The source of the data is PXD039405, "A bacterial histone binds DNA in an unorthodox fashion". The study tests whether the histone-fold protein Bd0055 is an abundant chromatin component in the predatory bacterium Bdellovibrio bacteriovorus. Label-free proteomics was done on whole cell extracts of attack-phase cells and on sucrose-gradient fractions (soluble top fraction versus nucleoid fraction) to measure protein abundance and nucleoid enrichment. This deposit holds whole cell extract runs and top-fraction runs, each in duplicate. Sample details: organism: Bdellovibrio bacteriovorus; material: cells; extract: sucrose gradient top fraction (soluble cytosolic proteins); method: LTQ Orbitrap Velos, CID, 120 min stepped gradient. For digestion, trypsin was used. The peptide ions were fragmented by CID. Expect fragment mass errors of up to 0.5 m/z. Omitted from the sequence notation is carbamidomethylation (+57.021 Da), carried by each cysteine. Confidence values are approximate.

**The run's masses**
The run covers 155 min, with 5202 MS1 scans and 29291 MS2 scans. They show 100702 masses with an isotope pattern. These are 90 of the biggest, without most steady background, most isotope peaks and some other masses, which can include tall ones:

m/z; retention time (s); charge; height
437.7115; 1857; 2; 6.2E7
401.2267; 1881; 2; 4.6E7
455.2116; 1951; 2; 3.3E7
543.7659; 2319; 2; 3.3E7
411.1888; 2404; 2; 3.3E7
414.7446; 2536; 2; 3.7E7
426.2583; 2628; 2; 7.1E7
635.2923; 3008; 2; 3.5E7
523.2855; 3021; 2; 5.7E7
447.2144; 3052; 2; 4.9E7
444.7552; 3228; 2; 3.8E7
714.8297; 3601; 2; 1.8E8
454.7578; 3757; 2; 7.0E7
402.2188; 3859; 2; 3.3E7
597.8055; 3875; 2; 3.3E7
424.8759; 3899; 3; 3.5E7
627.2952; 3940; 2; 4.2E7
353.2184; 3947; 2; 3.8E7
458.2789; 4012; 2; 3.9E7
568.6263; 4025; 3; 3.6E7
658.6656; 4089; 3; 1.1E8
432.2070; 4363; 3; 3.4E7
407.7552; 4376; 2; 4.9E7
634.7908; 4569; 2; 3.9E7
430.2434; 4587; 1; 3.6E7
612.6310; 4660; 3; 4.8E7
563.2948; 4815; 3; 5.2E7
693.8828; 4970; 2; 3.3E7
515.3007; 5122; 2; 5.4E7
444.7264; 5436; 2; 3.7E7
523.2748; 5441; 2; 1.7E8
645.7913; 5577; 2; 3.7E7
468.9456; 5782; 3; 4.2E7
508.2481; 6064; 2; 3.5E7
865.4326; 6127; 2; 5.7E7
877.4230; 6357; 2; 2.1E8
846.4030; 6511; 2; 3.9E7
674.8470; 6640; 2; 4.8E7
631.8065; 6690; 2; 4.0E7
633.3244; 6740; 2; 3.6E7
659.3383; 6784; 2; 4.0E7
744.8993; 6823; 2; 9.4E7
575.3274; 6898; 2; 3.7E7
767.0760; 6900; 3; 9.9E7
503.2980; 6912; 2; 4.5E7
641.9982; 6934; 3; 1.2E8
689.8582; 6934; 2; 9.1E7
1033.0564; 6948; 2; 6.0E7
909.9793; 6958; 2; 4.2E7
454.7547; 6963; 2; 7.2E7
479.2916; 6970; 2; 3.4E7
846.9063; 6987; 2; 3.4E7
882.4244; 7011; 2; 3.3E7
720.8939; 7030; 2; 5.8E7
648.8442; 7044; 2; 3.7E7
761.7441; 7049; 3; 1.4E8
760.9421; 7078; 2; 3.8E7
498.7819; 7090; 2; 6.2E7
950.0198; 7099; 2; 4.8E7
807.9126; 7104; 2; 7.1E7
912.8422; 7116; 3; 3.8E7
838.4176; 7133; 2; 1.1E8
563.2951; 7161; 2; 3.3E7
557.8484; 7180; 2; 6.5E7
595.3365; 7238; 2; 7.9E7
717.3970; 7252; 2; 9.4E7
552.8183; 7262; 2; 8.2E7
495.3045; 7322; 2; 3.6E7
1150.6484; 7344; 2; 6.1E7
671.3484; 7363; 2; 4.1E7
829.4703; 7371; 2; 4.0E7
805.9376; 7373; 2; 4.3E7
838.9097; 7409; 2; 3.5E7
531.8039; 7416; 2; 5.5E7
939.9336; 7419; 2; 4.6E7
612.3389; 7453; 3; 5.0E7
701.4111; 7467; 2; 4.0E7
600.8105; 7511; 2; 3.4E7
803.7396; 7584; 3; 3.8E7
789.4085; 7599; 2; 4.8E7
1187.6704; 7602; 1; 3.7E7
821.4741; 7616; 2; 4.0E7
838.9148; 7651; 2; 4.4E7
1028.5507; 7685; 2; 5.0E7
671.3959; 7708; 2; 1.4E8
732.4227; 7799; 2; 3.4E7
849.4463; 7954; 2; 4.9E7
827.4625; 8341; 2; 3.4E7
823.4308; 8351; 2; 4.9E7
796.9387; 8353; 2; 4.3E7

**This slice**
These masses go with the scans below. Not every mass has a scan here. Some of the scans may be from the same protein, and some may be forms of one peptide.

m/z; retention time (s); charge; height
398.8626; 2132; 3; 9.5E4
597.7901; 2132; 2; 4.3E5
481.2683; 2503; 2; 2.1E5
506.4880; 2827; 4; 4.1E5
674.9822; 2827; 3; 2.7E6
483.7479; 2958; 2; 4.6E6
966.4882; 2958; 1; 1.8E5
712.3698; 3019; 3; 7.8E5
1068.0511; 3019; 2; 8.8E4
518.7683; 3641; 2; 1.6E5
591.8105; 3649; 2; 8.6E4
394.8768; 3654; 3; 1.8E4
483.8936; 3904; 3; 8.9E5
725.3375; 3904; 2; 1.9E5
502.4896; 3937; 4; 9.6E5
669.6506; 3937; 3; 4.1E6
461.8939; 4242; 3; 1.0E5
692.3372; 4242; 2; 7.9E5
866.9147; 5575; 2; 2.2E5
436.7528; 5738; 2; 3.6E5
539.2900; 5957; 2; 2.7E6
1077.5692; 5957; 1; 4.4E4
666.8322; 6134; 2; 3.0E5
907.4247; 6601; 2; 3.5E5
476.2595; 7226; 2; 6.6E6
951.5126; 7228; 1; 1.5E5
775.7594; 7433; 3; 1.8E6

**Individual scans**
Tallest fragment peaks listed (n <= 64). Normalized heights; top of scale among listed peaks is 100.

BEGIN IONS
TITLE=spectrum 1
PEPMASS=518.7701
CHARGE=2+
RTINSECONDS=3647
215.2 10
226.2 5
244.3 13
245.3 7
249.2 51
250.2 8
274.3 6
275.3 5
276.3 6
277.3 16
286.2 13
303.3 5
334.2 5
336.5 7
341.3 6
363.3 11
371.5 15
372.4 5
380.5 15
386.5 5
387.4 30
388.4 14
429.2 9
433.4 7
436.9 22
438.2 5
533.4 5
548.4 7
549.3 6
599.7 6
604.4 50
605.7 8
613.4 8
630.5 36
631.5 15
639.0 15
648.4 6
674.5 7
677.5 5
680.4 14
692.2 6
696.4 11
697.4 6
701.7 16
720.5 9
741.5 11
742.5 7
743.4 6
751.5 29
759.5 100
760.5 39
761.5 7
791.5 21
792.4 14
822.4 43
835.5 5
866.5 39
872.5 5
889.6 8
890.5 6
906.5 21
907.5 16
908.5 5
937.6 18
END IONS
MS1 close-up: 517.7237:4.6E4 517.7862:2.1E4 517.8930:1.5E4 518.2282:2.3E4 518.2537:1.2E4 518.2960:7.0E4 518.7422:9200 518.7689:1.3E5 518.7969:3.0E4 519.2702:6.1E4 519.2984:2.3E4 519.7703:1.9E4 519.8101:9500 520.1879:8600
Best hit: VDAFIQSEK (0.99)
Source protein: YdhG-like domain-containing protein (ydeI, Q6MNN3)
Peaks accounted for:
215.2,b2+
276.3,y2+
286.2,b3+
363.3,y3+
604.4,y5+
674.5,b6+
751.5,y6+
761.5,b7+
822.4,y7+
872.5,b8-H2O+
890.5,b8+
937.6,y8+

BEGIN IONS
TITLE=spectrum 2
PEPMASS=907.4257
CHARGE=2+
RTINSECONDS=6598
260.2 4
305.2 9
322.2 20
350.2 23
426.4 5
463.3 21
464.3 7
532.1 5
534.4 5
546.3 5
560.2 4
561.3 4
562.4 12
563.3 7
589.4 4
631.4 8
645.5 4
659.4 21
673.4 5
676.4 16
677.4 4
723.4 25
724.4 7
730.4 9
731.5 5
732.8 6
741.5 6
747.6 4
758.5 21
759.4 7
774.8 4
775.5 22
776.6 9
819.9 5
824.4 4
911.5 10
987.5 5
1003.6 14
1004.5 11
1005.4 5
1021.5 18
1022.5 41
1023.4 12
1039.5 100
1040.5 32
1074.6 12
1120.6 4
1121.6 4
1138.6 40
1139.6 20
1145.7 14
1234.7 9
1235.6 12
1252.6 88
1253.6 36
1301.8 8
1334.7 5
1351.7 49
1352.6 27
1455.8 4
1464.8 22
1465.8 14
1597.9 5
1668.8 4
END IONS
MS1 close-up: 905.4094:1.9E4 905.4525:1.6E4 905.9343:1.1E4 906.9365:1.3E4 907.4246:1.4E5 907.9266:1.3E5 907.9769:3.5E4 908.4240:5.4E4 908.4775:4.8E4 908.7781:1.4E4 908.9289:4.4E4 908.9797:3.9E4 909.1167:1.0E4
Best hit: WYIVNVQTSCEN(deam)TAK (0.98)
Source protein: Transcription termination/antitermination protein NusG (nusG, Q6MJ02)
Peaks accounted for:
322.2,a2+
350.2,b2+
463.3,b3+
464.3,b3+ isotope
534.4,a4+
546.3,y5-NH3+
562.4,b4+
563.3,y5+
659.4,b5-NH3+
676.4,b5+
677.4,b5+ isotope
723.4,y6+
724.4,y6+ isotope
747.6,a6+
758.5,b6-NH3+
759.4,b6-NH3+ isotope
775.5,b6+
776.6,b6+ isotope
911.5,y8+
987.5,b8-NH3+
1021.5,y9-H2O+
1022.5,y9-NH3+
1023.4,y9-NH3+ isotope
1039.5,y9+
1040.5,y9+ isotope
1074.6,b9-NH3+
1120.6,y10-H2O+
1121.6,y10-NH3+
1138.6,y10+
1139.6,y10+ isotope
1234.7,b10-NH3+
1235.6,y11-NH3+
1252.6,y11+
1253.6,y11+ isotope
1334.7,y12-NH3+
1351.7,y12+
1352.6,y12+ isotope
1464.8,y13+
1465.8,y13+ isotope

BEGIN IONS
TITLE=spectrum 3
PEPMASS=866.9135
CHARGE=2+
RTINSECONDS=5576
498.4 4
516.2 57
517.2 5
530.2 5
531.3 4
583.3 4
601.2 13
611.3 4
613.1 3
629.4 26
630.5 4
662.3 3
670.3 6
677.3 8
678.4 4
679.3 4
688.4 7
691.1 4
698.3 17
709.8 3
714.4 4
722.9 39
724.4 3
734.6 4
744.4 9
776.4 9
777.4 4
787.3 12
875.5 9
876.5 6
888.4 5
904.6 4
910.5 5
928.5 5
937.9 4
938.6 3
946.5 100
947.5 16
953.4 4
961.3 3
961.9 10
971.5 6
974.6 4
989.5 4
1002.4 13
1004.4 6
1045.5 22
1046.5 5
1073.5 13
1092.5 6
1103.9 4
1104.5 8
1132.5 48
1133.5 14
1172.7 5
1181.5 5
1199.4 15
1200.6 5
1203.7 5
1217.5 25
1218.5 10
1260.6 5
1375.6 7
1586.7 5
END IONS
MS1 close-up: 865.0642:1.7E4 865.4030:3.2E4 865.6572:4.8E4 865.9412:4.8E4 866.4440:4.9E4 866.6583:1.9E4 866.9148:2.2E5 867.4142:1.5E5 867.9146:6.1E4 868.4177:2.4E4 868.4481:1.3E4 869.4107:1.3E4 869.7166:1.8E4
Best hit: DIEDGASVTTDLPQGSK (0.99)
Source protein: Sensory/regulatory protein RpfC (Bd0596, Q6MQ84)
Peaks accounted for:
516.2,y5+
517.2,y5+ isotope
530.2,b5+
583.3,b6-H2O+
601.2,b6+
611.3,y6-H2O+
629.4,y6+
630.5,y6+ isotope
670.3,b7-H2O+
744.4,y7+
787.3,b8+
888.4,b9+
928.5,y9-H2O+
946.5,y9+
947.5,y9+ isotope
971.5,b10-H2O+
989.5,b10+
1045.5,y10+
1046.5,y10+ isotope
1104.5,b11+
1132.5,y11+
1133.5,y11+ isotope
1199.4,b12-H2O+
1200.6,b12-H2O+ isotope
1203.7,y12+
1217.5,b12+
1218.5,b12+ isotope
1260.6,y13+
1375.6,y14+
1586.7,b16+

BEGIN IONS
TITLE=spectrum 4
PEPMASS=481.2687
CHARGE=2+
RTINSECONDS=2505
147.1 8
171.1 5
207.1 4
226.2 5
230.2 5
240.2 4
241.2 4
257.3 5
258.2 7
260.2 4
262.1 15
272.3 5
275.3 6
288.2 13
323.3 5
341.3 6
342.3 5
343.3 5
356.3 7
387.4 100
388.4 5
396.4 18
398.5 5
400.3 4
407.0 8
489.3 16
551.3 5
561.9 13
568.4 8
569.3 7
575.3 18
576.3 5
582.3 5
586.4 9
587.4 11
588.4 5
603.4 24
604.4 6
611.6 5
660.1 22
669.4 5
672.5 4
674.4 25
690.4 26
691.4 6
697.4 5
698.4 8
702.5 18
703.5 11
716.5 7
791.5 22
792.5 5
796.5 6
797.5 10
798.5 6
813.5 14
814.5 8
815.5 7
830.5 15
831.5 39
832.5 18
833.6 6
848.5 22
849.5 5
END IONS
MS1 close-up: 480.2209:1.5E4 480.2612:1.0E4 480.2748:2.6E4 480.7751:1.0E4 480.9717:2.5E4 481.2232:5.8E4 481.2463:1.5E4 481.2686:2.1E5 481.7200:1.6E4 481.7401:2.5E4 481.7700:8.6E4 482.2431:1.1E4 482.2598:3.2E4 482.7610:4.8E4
Best hit: LGTSNLTQK (0.99)
Source protein: Sensory/regulatory protein RpfC (Bd0596, Q6MQ84)
Peaks accounted for:
147.1,y1+
171.1,b2+
257.3,y2-H2O+
258.2,y2-NH3+
272.3,b3+
275.3,y2+
341.3,b4-H2O+
387.4,y7-H2O++
396.4,y7++
489.3,y4+
568.4,b6-H2O+
586.4,b6+
603.4,y5+
604.4,y5+ isotope
669.4,b7-H2O+
672.5,y6-H2O+
690.4,y6+
691.4,y6+ isotope
791.5,y7+
792.5,y7+ isotope
797.5,b8-H2O+
815.5,b8+
830.5,y8-H2O+
831.5,y8-NH3+
832.5,y8-NH3+ isotope
848.5,y8+
849.5,y8+ isotope

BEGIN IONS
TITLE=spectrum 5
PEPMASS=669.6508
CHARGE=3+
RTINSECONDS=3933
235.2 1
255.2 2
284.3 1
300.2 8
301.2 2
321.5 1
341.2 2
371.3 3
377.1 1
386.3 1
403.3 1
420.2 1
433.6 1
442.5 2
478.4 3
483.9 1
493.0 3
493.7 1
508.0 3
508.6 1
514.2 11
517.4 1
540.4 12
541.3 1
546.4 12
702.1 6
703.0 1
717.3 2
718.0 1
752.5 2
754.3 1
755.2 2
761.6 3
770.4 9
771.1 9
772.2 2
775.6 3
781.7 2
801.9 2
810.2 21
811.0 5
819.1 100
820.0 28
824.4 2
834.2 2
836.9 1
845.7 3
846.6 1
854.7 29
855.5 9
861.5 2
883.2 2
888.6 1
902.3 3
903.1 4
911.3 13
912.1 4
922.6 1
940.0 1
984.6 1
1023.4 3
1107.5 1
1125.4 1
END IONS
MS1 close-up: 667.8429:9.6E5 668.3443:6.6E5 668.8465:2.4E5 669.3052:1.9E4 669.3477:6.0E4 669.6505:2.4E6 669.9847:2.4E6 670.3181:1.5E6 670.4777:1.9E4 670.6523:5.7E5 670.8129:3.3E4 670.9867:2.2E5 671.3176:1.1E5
Best hit: DALAPHMSAETLEYHHGK (0.99)
Source protein: Superoxide dismutase (B9G79_07175, A0A1Z3N7C8)
Peaks accounted for:
300.2,b3+
341.2,y3+
371.3,b4+
478.4,y4+
493.0,y8++
514.2,y13+++
540.4,y14-H2O+++
546.4,y14+++
702.1,y12++
752.5,y6-H2O+
761.6,y13-H2O++
770.4,y6+
810.2,y14-H2O++
819.1,y14++
834.2,b15++
854.7,y15++
911.3,y16++
1023.4,b10+

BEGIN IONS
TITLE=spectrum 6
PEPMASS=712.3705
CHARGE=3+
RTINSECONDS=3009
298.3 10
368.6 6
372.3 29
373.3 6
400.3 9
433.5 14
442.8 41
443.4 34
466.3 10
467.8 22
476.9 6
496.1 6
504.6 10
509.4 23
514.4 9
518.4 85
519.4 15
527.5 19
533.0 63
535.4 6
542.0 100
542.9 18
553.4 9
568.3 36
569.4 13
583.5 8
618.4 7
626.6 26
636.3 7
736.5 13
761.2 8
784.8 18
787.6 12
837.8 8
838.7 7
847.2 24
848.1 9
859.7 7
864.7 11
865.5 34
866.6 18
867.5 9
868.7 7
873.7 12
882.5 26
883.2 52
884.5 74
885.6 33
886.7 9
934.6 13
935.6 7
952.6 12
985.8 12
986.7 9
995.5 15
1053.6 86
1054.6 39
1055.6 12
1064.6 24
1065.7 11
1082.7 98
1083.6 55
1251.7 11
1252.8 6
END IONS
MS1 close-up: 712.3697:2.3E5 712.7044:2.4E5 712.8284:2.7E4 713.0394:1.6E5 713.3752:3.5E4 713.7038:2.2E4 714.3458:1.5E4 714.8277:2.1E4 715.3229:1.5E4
Best hit: KAEAPAPAESTPTPTATAAPQK (0.99)
Source protein: Superoxide dismutase [Cu-Zn] (sodC, Q6MR06)
Peaks accounted for:
372.3,y3+
373.3,y3+ isotope
400.3,b4+
433.5,b9++
442.8,y9++
443.4,y4+
476.9,b10++
514.4,y5+
518.4,b11-H2O++
527.5,b11++
533.0,y11-H2O++
542.0,y11++
568.3,b6+
569.4,b6+ isotope
583.5,y12-H2O++
626.6,b13++
636.3,y13++
761.2,b16++
784.8,y16++
787.6,y8+
847.2,b18++
859.7,y18-H2O++
865.5,b9+
866.6,b9+ isotope
873.7,b19-H2O++
882.5,b19++
884.5,y9+
885.6,y9+ isotope
952.6,b10+
1053.6,b11+
1054.6,b11+ isotope
1064.6,y11-H2O+
1065.7,y11-H2O+ isotope
1082.7,y11+
1083.6,y11+ isotope
1251.7,b13+
1252.8,b13+ isotope

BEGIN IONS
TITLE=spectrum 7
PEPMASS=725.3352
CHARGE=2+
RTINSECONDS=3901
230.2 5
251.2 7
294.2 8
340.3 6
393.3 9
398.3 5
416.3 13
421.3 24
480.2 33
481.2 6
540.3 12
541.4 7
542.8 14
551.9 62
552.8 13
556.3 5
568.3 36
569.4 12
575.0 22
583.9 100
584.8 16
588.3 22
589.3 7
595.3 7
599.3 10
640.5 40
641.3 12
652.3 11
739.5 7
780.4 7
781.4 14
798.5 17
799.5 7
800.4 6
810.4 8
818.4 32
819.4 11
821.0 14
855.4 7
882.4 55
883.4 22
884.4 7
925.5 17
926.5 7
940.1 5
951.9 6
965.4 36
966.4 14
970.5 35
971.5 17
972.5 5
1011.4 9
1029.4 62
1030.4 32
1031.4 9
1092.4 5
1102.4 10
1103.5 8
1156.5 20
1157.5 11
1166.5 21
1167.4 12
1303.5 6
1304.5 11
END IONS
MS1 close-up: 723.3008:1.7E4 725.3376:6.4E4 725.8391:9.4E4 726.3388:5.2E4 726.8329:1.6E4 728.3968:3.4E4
Best hit: GIIHFTEGDGEM(ox)K (0.99)
Source protein: Superoxide dismutase [Cu-Zn] (sodC, Q6MR06)
Peaks accounted for:
294.2,y2+
393.3,a4+
421.3,b4+
480.2,y4+
481.2,y4+ isotope
540.3,a5+
568.3,b5+
569.4,b5+ isotope
575.0,y10-H2O++
583.9,y10++
595.3,y5+
640.5,y11++
652.3,y6+
780.4,b7-H2O+
781.4,y7+
798.5,b7+
799.5,b7+ isotope
855.4,b8+
882.4,y8+
883.4,y8+ isotope
970.5,b9+
971.5,b9+ isotope
1011.4,y9-H2O+
1029.4,y9+
1030.4,y9+ isotope
1156.5,b11+
1157.5,b11+ isotope
1166.5,y10+
1167.4,y10+ isotope
1303.5,b12+

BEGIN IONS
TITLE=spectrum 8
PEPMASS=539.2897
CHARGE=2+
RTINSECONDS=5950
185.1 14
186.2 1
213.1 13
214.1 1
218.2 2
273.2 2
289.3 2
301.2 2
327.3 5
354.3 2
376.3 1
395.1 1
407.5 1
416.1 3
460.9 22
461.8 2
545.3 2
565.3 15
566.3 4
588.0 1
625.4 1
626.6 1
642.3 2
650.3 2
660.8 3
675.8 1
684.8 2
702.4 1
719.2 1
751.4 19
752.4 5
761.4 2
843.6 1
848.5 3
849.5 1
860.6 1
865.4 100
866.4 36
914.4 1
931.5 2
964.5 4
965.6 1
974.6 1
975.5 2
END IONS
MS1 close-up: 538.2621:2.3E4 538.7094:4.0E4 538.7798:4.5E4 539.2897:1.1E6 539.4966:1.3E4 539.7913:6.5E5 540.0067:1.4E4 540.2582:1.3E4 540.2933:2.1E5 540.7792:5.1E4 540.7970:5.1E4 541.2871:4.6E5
Best hit: LVNWEFAAK (0.99)
Source protein: Superoxide dismutase (B9G79_07175, A0A1Z3N7C8)
Peaks accounted for:
185.1,a2+
213.1,b2+
289.3,y3+
327.3,b3+
565.3,y5+
566.3,y5+ isotope
642.3,b5+
751.4,y6+
752.4,y6+ isotope
848.5,y7-NH3+
849.5,y7-NH3+ isotope
865.4,y7+
866.4,y7+ isotope
964.5,y8+
965.6,y8+ isotope

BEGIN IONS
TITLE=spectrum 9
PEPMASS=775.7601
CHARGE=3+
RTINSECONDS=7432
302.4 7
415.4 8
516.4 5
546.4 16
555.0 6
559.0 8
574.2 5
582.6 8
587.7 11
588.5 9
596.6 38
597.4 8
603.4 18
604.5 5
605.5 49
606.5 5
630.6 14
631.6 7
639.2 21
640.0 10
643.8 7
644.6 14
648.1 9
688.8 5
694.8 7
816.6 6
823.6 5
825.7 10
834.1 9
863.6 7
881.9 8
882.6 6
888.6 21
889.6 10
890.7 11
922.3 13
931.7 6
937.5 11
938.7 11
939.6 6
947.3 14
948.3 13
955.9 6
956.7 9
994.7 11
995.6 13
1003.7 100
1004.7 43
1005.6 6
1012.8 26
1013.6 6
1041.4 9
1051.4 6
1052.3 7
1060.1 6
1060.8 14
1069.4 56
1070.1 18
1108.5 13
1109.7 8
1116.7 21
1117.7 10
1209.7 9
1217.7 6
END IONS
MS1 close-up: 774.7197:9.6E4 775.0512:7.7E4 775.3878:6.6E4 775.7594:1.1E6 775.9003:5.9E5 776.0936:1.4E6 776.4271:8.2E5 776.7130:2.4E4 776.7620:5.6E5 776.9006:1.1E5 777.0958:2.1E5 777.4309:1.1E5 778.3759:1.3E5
Best hit: no reliable match

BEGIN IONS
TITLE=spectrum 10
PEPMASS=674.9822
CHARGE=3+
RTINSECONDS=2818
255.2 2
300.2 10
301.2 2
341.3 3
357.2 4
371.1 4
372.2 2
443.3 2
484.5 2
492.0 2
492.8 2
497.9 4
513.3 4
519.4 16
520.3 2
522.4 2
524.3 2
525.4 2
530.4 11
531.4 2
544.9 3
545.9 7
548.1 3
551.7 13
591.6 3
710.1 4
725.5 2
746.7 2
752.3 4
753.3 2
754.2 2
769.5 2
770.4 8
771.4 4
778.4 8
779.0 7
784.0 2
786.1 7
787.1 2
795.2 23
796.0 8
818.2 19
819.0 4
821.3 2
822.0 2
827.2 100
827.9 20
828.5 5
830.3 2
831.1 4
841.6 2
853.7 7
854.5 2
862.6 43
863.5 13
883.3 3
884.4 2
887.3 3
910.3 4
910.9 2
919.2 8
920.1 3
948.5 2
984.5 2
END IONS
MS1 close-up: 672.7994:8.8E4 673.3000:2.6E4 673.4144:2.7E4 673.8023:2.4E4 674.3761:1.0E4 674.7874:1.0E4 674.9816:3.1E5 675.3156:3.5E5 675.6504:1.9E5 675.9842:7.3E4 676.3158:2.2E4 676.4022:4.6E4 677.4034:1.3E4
Relative to scan 5, the neutral mass is about 15.99 Da heavier. Recurring here: scan 5's b3+, b4+, y3+ and y6+. Shifted by that mass, divided by the ion's charge: scan 5's y12++ to 710.1, y13+++ to 519.4, y14++ to 827.2, y14+++ to 551.7, y15++ to 862.6.
Best hit: DALAPHM(ox)SAETLEYHHGK (0.99)
Source protein: Superoxide dismutase (B9G79_07175, A0A1Z3N7C8)
Peaks accounted for:
300.2,b3+
341.3,y3+
371.1,b4+
519.4,y13+++
551.7,y14+++
710.1,y12++
770.4,y6+
771.4,y6+ isotope
778.4,y13++
818.2,y14-H2O++ or y14-NH3++
827.2,y14++
862.6,y15++
883.3,y7+
884.4,y7+ isotope
919.2,y16++
984.5,y8+

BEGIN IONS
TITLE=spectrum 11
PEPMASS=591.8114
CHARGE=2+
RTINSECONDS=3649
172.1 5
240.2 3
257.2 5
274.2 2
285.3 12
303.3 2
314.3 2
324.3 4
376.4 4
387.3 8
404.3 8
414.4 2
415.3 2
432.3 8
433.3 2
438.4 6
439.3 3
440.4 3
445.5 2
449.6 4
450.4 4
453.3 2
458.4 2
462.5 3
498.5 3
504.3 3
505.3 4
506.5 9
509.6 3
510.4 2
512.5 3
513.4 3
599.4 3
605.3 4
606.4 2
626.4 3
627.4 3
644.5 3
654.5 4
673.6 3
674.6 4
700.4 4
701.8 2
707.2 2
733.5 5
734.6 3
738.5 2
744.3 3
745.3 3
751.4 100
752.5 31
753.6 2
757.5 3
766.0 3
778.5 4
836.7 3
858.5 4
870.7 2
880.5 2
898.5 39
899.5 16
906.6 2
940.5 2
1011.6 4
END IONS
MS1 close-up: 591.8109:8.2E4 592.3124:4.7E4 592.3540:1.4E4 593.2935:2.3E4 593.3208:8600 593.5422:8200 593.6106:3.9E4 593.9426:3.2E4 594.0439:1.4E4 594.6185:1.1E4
Best hit: GNIFPTDYKK (0.99)
Source protein: Uncharacterized protein (Bd0937, Q6MPC1)
Peaks accounted for:
172.1,b2+
285.3,b3+
404.3,a4+
415.3,b4-NH3+
432.3,b4+
433.3,b4+ isotope
438.4,y3+
506.5,y8++
654.5,y5+
751.4,y6+
752.5,y6+ isotope
898.5,y7+
899.5,y7+ isotope
1011.6,y8+

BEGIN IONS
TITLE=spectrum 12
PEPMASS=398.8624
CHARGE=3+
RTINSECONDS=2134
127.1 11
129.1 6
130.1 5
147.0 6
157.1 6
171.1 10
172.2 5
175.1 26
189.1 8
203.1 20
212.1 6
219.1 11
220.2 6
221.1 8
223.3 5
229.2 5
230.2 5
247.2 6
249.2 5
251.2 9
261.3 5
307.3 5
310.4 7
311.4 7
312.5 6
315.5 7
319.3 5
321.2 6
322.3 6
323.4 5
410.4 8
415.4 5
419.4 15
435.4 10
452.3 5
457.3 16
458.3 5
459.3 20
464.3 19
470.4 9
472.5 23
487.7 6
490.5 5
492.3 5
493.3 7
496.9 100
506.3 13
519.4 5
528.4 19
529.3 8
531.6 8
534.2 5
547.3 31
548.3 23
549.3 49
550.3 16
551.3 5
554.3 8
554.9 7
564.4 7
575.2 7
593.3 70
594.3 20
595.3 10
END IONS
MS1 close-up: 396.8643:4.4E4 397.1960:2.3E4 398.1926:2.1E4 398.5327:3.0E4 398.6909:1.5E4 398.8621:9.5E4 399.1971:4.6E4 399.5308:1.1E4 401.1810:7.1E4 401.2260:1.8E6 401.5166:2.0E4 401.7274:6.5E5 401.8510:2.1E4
Best hit: SDYRDVTPNK (0.99)
Source protein: Yip1 domain-containing protein (Bd1554, Q6MMR9)
Peaks accounted for:
147.0,y1+
175.1,a2+
203.1,b2+
261.3,y2+
419.4,b7++
459.3,y4+
496.9,y8++
554.3,y9++

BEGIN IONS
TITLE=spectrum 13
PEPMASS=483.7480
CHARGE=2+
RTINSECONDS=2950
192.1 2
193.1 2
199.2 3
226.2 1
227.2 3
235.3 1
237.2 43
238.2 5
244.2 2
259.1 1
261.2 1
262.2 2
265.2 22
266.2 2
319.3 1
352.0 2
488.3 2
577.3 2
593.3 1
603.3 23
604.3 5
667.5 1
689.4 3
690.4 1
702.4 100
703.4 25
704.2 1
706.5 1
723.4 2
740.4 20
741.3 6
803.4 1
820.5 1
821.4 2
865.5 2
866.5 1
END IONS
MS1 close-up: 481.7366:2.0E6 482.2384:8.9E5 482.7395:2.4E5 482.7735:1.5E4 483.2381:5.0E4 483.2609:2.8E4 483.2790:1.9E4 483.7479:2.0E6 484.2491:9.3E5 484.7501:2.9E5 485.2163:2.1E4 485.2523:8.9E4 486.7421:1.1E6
Best hit: TYVDNLNK (0.99)
Source protein: Superoxide dismutase (B9G79_07175, A0A1Z3N7C8)
Peaks accounted for:
237.2,a2+
265.2,b2+
352.0,y6++
603.3,y5+
604.3,y5+ isotope
689.4,b6-NH3+
690.4,b6-NH3+ isotope
702.4,y6+
703.4,y6+ isotope

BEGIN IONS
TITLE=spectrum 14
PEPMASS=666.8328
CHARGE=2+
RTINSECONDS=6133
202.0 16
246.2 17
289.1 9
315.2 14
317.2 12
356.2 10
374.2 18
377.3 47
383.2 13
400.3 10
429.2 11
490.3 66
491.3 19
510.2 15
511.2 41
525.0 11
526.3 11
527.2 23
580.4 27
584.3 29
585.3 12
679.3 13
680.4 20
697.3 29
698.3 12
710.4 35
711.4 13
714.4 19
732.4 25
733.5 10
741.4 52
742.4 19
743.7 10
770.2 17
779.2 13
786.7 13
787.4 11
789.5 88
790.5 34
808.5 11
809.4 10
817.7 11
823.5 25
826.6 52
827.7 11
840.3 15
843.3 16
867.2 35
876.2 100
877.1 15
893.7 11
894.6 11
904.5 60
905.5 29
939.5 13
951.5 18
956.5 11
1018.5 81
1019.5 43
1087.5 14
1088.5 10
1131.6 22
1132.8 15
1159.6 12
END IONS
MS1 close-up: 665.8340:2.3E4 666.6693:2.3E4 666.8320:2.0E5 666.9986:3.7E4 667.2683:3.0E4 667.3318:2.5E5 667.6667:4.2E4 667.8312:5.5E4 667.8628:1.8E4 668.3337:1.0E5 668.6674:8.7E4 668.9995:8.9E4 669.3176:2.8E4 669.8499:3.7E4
Best hit: SNLNDGIELMAR (0.99)
Source protein: Uncharacterized protein (Bd0937, Q6MPC1)
Peaks accounted for:
202.0,b2+
246.2,y2+
315.2,b3+
377.3,y3+
429.2,b4+
490.3,y4+
491.3,y4+ isotope
526.3,b5-H2O+
527.2,b5-NH3+
584.3,b6-NH3+
585.3,b6-NH3+ isotope
697.3,b7-NH3+
698.3,b7-NH3+ isotope
714.4,b7+ or y6-H2O+
732.4,y6+
733.5,y6+ isotope
789.5,y7+
790.5,y7+ isotope
843.3,b8+
904.5,y8+
905.5,y8+ isotope
939.5,b9-NH3+
956.5,b9+
1018.5,y9+
1019.5,y9+ isotope
1087.5,b10+
1088.5,b10+ isotope
1131.6,y10+
1132.8,y10+ isotope

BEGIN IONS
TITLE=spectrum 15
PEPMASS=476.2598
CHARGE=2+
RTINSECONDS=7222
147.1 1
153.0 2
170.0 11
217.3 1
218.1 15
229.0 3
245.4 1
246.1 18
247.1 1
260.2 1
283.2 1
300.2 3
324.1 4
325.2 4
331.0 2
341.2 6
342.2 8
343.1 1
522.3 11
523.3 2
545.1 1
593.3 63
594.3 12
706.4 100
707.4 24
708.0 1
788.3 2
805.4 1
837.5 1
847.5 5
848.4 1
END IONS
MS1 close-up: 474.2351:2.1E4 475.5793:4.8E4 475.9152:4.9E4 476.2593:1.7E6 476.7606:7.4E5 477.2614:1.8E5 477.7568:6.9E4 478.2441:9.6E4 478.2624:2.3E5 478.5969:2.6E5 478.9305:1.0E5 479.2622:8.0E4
Best hit: KDYDALVK (0.90)
Source protein: Lipoprotein (AZI86_15975, A0A150WHU8)
Peaks accounted for:
147.1,y1+
229.0,y2-NH3+
246.1,y2+
341.2,y3-H2O+
342.2,y3-NH3+
522.3,b4+
523.3,b4+ isotope
593.3,b5+
594.3,b5+ isotope
706.4,b6+
707.4,b6+ isotope

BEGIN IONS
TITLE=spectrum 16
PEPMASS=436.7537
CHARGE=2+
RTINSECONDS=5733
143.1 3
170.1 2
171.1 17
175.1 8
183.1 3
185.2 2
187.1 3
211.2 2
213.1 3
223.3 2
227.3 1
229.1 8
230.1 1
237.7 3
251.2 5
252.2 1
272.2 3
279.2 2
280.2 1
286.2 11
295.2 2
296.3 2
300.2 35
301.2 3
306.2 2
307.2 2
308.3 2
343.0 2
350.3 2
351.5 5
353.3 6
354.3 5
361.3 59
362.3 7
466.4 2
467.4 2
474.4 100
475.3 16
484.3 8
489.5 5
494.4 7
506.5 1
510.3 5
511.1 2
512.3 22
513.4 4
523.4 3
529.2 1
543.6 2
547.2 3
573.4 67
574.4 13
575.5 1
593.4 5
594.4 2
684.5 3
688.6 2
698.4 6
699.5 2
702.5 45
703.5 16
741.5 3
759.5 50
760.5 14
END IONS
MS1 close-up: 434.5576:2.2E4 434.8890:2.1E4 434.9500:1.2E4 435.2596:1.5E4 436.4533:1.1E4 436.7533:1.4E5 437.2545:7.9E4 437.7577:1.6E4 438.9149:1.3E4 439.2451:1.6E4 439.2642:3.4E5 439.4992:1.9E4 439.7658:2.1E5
Best hit: LGEVLWR (0.99)
Source protein: Protease heat shock protein (htpx, Q6MJH9)
Peaks accounted for:
143.1,a2+
171.1,b2+
175.1,y1+
272.2,a3+
300.2,b3+
361.3,y2+
362.3,y2+ isotope
474.4,y3+
475.3,y3+ isotope
484.3,a5+
494.4,b5-H2O+
512.3,b5+
513.4,b5+ isotope
573.4,y4+
574.4,y4+ isotope
684.5,y5-H2O+
698.4,b6+
699.5,b6+ isotope
702.5,y5+
703.5,y5+ isotope
741.5,y6-H2O+
759.5,y6+
760.5,y6+ isotope

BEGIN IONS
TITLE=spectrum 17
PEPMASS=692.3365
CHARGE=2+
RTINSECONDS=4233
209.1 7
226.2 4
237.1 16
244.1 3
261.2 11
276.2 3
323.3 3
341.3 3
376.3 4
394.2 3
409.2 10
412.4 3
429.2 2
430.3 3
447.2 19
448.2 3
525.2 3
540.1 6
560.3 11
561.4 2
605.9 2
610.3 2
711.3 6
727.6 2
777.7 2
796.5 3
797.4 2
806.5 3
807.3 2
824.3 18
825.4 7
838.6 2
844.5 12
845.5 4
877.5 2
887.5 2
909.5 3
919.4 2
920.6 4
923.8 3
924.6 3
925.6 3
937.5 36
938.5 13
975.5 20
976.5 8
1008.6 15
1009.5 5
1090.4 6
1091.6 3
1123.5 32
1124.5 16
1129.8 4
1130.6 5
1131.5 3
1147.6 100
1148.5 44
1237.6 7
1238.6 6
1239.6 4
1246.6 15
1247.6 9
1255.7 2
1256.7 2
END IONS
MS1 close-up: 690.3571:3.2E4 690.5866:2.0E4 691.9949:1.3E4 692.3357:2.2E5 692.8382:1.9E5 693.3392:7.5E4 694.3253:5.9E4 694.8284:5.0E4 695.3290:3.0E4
Best hit: HVGDMGNLIADNK (0.99)
Source protein: Superoxide dismutase [Cu-Zn] (sodC, Q6MR06)
Peaks accounted for:
209.1,a2+
237.1,b2+
244.1,y2-NH3+
261.2,y2+
276.2,b3-H2O+
376.3,y3+
394.2,y7++
409.2,b4+
429.2,y4-H2O+
430.3,y4-NH3+
447.2,y4+
448.2,y4+ isotope
540.1,b5+
560.3,y5+
561.4,y5+ isotope
711.3,b7+
806.5,b8-H2O+
824.3,b8+
825.4,b8+ isotope
844.5,y8+
845.5,y8+ isotope
909.5,a9+
919.4,b9-H2O+
937.5,b9+
938.5,b9+ isotope
975.5,y9+
976.5,y9+ isotope
1008.6,b10+
1009.5,b10+ isotope
1123.5,b11+
1124.5,b11+ isotope
1130.6,y11-NH3+
1131.5,y11-NH3+ isotope
1147.6,y11+
1148.5,y11+ isotope
1237.6,b12+
1238.6,b12+ isotope
1246.6,y12+
1247.6,y12+ isotope

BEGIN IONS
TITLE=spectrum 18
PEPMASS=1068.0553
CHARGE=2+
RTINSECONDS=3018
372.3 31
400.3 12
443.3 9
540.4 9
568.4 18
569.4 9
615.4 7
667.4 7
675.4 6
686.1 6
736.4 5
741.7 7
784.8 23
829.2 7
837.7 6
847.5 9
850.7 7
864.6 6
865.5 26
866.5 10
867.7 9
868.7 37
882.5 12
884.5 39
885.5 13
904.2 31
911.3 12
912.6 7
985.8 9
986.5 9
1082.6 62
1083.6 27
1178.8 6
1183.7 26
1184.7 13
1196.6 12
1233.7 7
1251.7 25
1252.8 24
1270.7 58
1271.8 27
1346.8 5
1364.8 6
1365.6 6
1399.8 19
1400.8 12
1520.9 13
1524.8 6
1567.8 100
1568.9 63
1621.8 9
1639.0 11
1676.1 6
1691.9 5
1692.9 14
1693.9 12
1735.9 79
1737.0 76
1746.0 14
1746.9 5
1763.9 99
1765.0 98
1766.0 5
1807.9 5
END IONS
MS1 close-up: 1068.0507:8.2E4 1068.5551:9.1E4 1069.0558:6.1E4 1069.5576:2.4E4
Same neutral mass as scan 6, at another charge and at about the same time. Shared peaks include scan 6's b9+, b13+, b19++, y3+, y4+, y9+, y11+ and y16++.
Best hit: KAEAPAPAESTPTPTATAAPQK (0.99)
Source protein: Superoxide dismutase [Cu-Zn] (sodC, Q6MR06)
Peaks accounted for:
372.3,y3+
400.3,b4+
443.3,y4+
540.4,a6+
568.4,b6+
569.4,b6+ isotope
615.4,y6+
736.4,b8+
784.8,y16++
847.5,b9-H2O+
865.5,b9+
868.7,y18++
882.5,b19++
884.5,y9+
885.5,y9+ isotope
904.2,y19++
1082.6,y11+
1083.6,y11+ isotope
1183.7,y12+
1184.7,y12+ isotope
1233.7,b13-H2O+
1251.7,b13+
1252.8,b13+ isotope
1270.7,y13+
1271.8,y13+ isotope
1399.8,y14+
1400.8,y14+ isotope
1520.9,b16+
1567.8,y16+
1568.9,y16+ isotope
1621.8,b17+
1639.0,y17+
1692.9,b18+
1693.9,b18+ isotope
1735.9,y18+
1737.0,y18+ isotope
1746.0,b19-H2O+
1763.9,b19+
1765.0,b19+ isotope

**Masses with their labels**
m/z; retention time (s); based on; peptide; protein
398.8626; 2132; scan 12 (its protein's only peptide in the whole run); SDYRDVTPNK; Yip1 domain-containing protein (Q6MMR9) (rests on one peptide)
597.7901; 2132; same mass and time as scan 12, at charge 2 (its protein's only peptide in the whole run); SDYRDVTPNK; Yip1 domain-containing protein (Q6MMR9) (rests on one peptide)
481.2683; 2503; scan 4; LGTSNLTQK; Sensory/regulatory protein RpfC (Q6MQ84)
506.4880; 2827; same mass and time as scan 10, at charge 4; DALAPHM(ox)SAETLEYHHGK; Superoxide dismutase (A0A1Z3N7C8)
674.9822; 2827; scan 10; DALAPHM(ox)SAETLEYHHGK; Superoxide dismutase (A0A1Z3N7C8)
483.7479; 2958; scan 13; TYVDNLNK; Superoxide dismutase (A0A1Z3N7C8)
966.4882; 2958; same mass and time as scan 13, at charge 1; TYVDNLNK; Superoxide dismutase (A0A1Z3N7C8)
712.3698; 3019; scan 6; KAEAPAPAESTPTPTATAAPQK; sodC
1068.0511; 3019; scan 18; KAEAPAPAESTPTPTATAAPQK; sodC
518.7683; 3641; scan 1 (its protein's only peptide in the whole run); VDAFIQSEK; ydeI (rests on one peptide)
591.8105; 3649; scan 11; GNIFPTDYKK; Uncharacterized protein (Q6MPC1)
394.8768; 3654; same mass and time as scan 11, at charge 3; GNIFPTDYKK; Uncharacterized protein (Q6MPC1)
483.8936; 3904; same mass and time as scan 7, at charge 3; GIIHFTEGDGEM(ox)K; sodC
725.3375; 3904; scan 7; GIIHFTEGDGEM(ox)K; sodC
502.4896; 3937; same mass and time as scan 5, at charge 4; DALAPHMSAETLEYHHGK; Superoxide dismutase (A0A1Z3N7C8)
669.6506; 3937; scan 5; DALAPHMSAETLEYHHGK; Superoxide dismutase (A0A1Z3N7C8)
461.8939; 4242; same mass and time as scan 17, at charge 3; HVGDMGNLIADNK; sodC
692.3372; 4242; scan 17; HVGDMGNLIADNK; sodC
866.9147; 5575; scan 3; DIEDGASVTTDLPQGSK; Sensory/regulatory protein RpfC (Q6MQ84)
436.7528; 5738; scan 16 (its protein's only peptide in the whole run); LGEVLWR; htpx (rests on one peptide)
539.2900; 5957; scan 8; LVNWEFAAK; Superoxide dismutase (A0A1Z3N7C8)
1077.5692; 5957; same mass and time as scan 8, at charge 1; LVNWEFAAK; Superoxide dismutase (A0A1Z3N7C8)
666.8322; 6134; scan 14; SNLNDGIELMAR; Uncharacterized protein (Q6MPC1)
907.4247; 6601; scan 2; WYIVNVQTSCEN(deam)TAK; nusG
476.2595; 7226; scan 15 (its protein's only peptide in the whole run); KDYDALVK; Lipoprotein (A0A150WHU8) (rests on one peptide)
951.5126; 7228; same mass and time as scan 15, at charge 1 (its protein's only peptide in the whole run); KDYDALVK; Lipoprotein (A0A150WHU8) (rests on one peptide)
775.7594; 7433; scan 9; unknown; -

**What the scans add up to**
- Scans 3 and 4: 2 peptides of Sensory/regulatory protein RpfC (Bd0596, Q6MQ84). These scans cover residues 120-136 and 350-358 of its 909 residues.
- Scans 5, 8, 10 and 13: 3 peptides of Superoxide dismutase (B9G79_07175, A0A1Z3N7C8). These scans cover residues 13-30, 34-41 and 181-189 of its 193 residues.
- Scans 6, 7, 17 and 18: 3 peptides of Superoxide dismutase [Cu-Zn] (sodC, Q6MR06). These scans cover residues 23-44, 59-71 and 122-134 of its 189 residues.
- Scans 11 and 14: 2 peptides of Uncharacterized protein (Bd0937, Q6MPC1). These scans cover residues 48-57 and 113-124 of its 220 residues.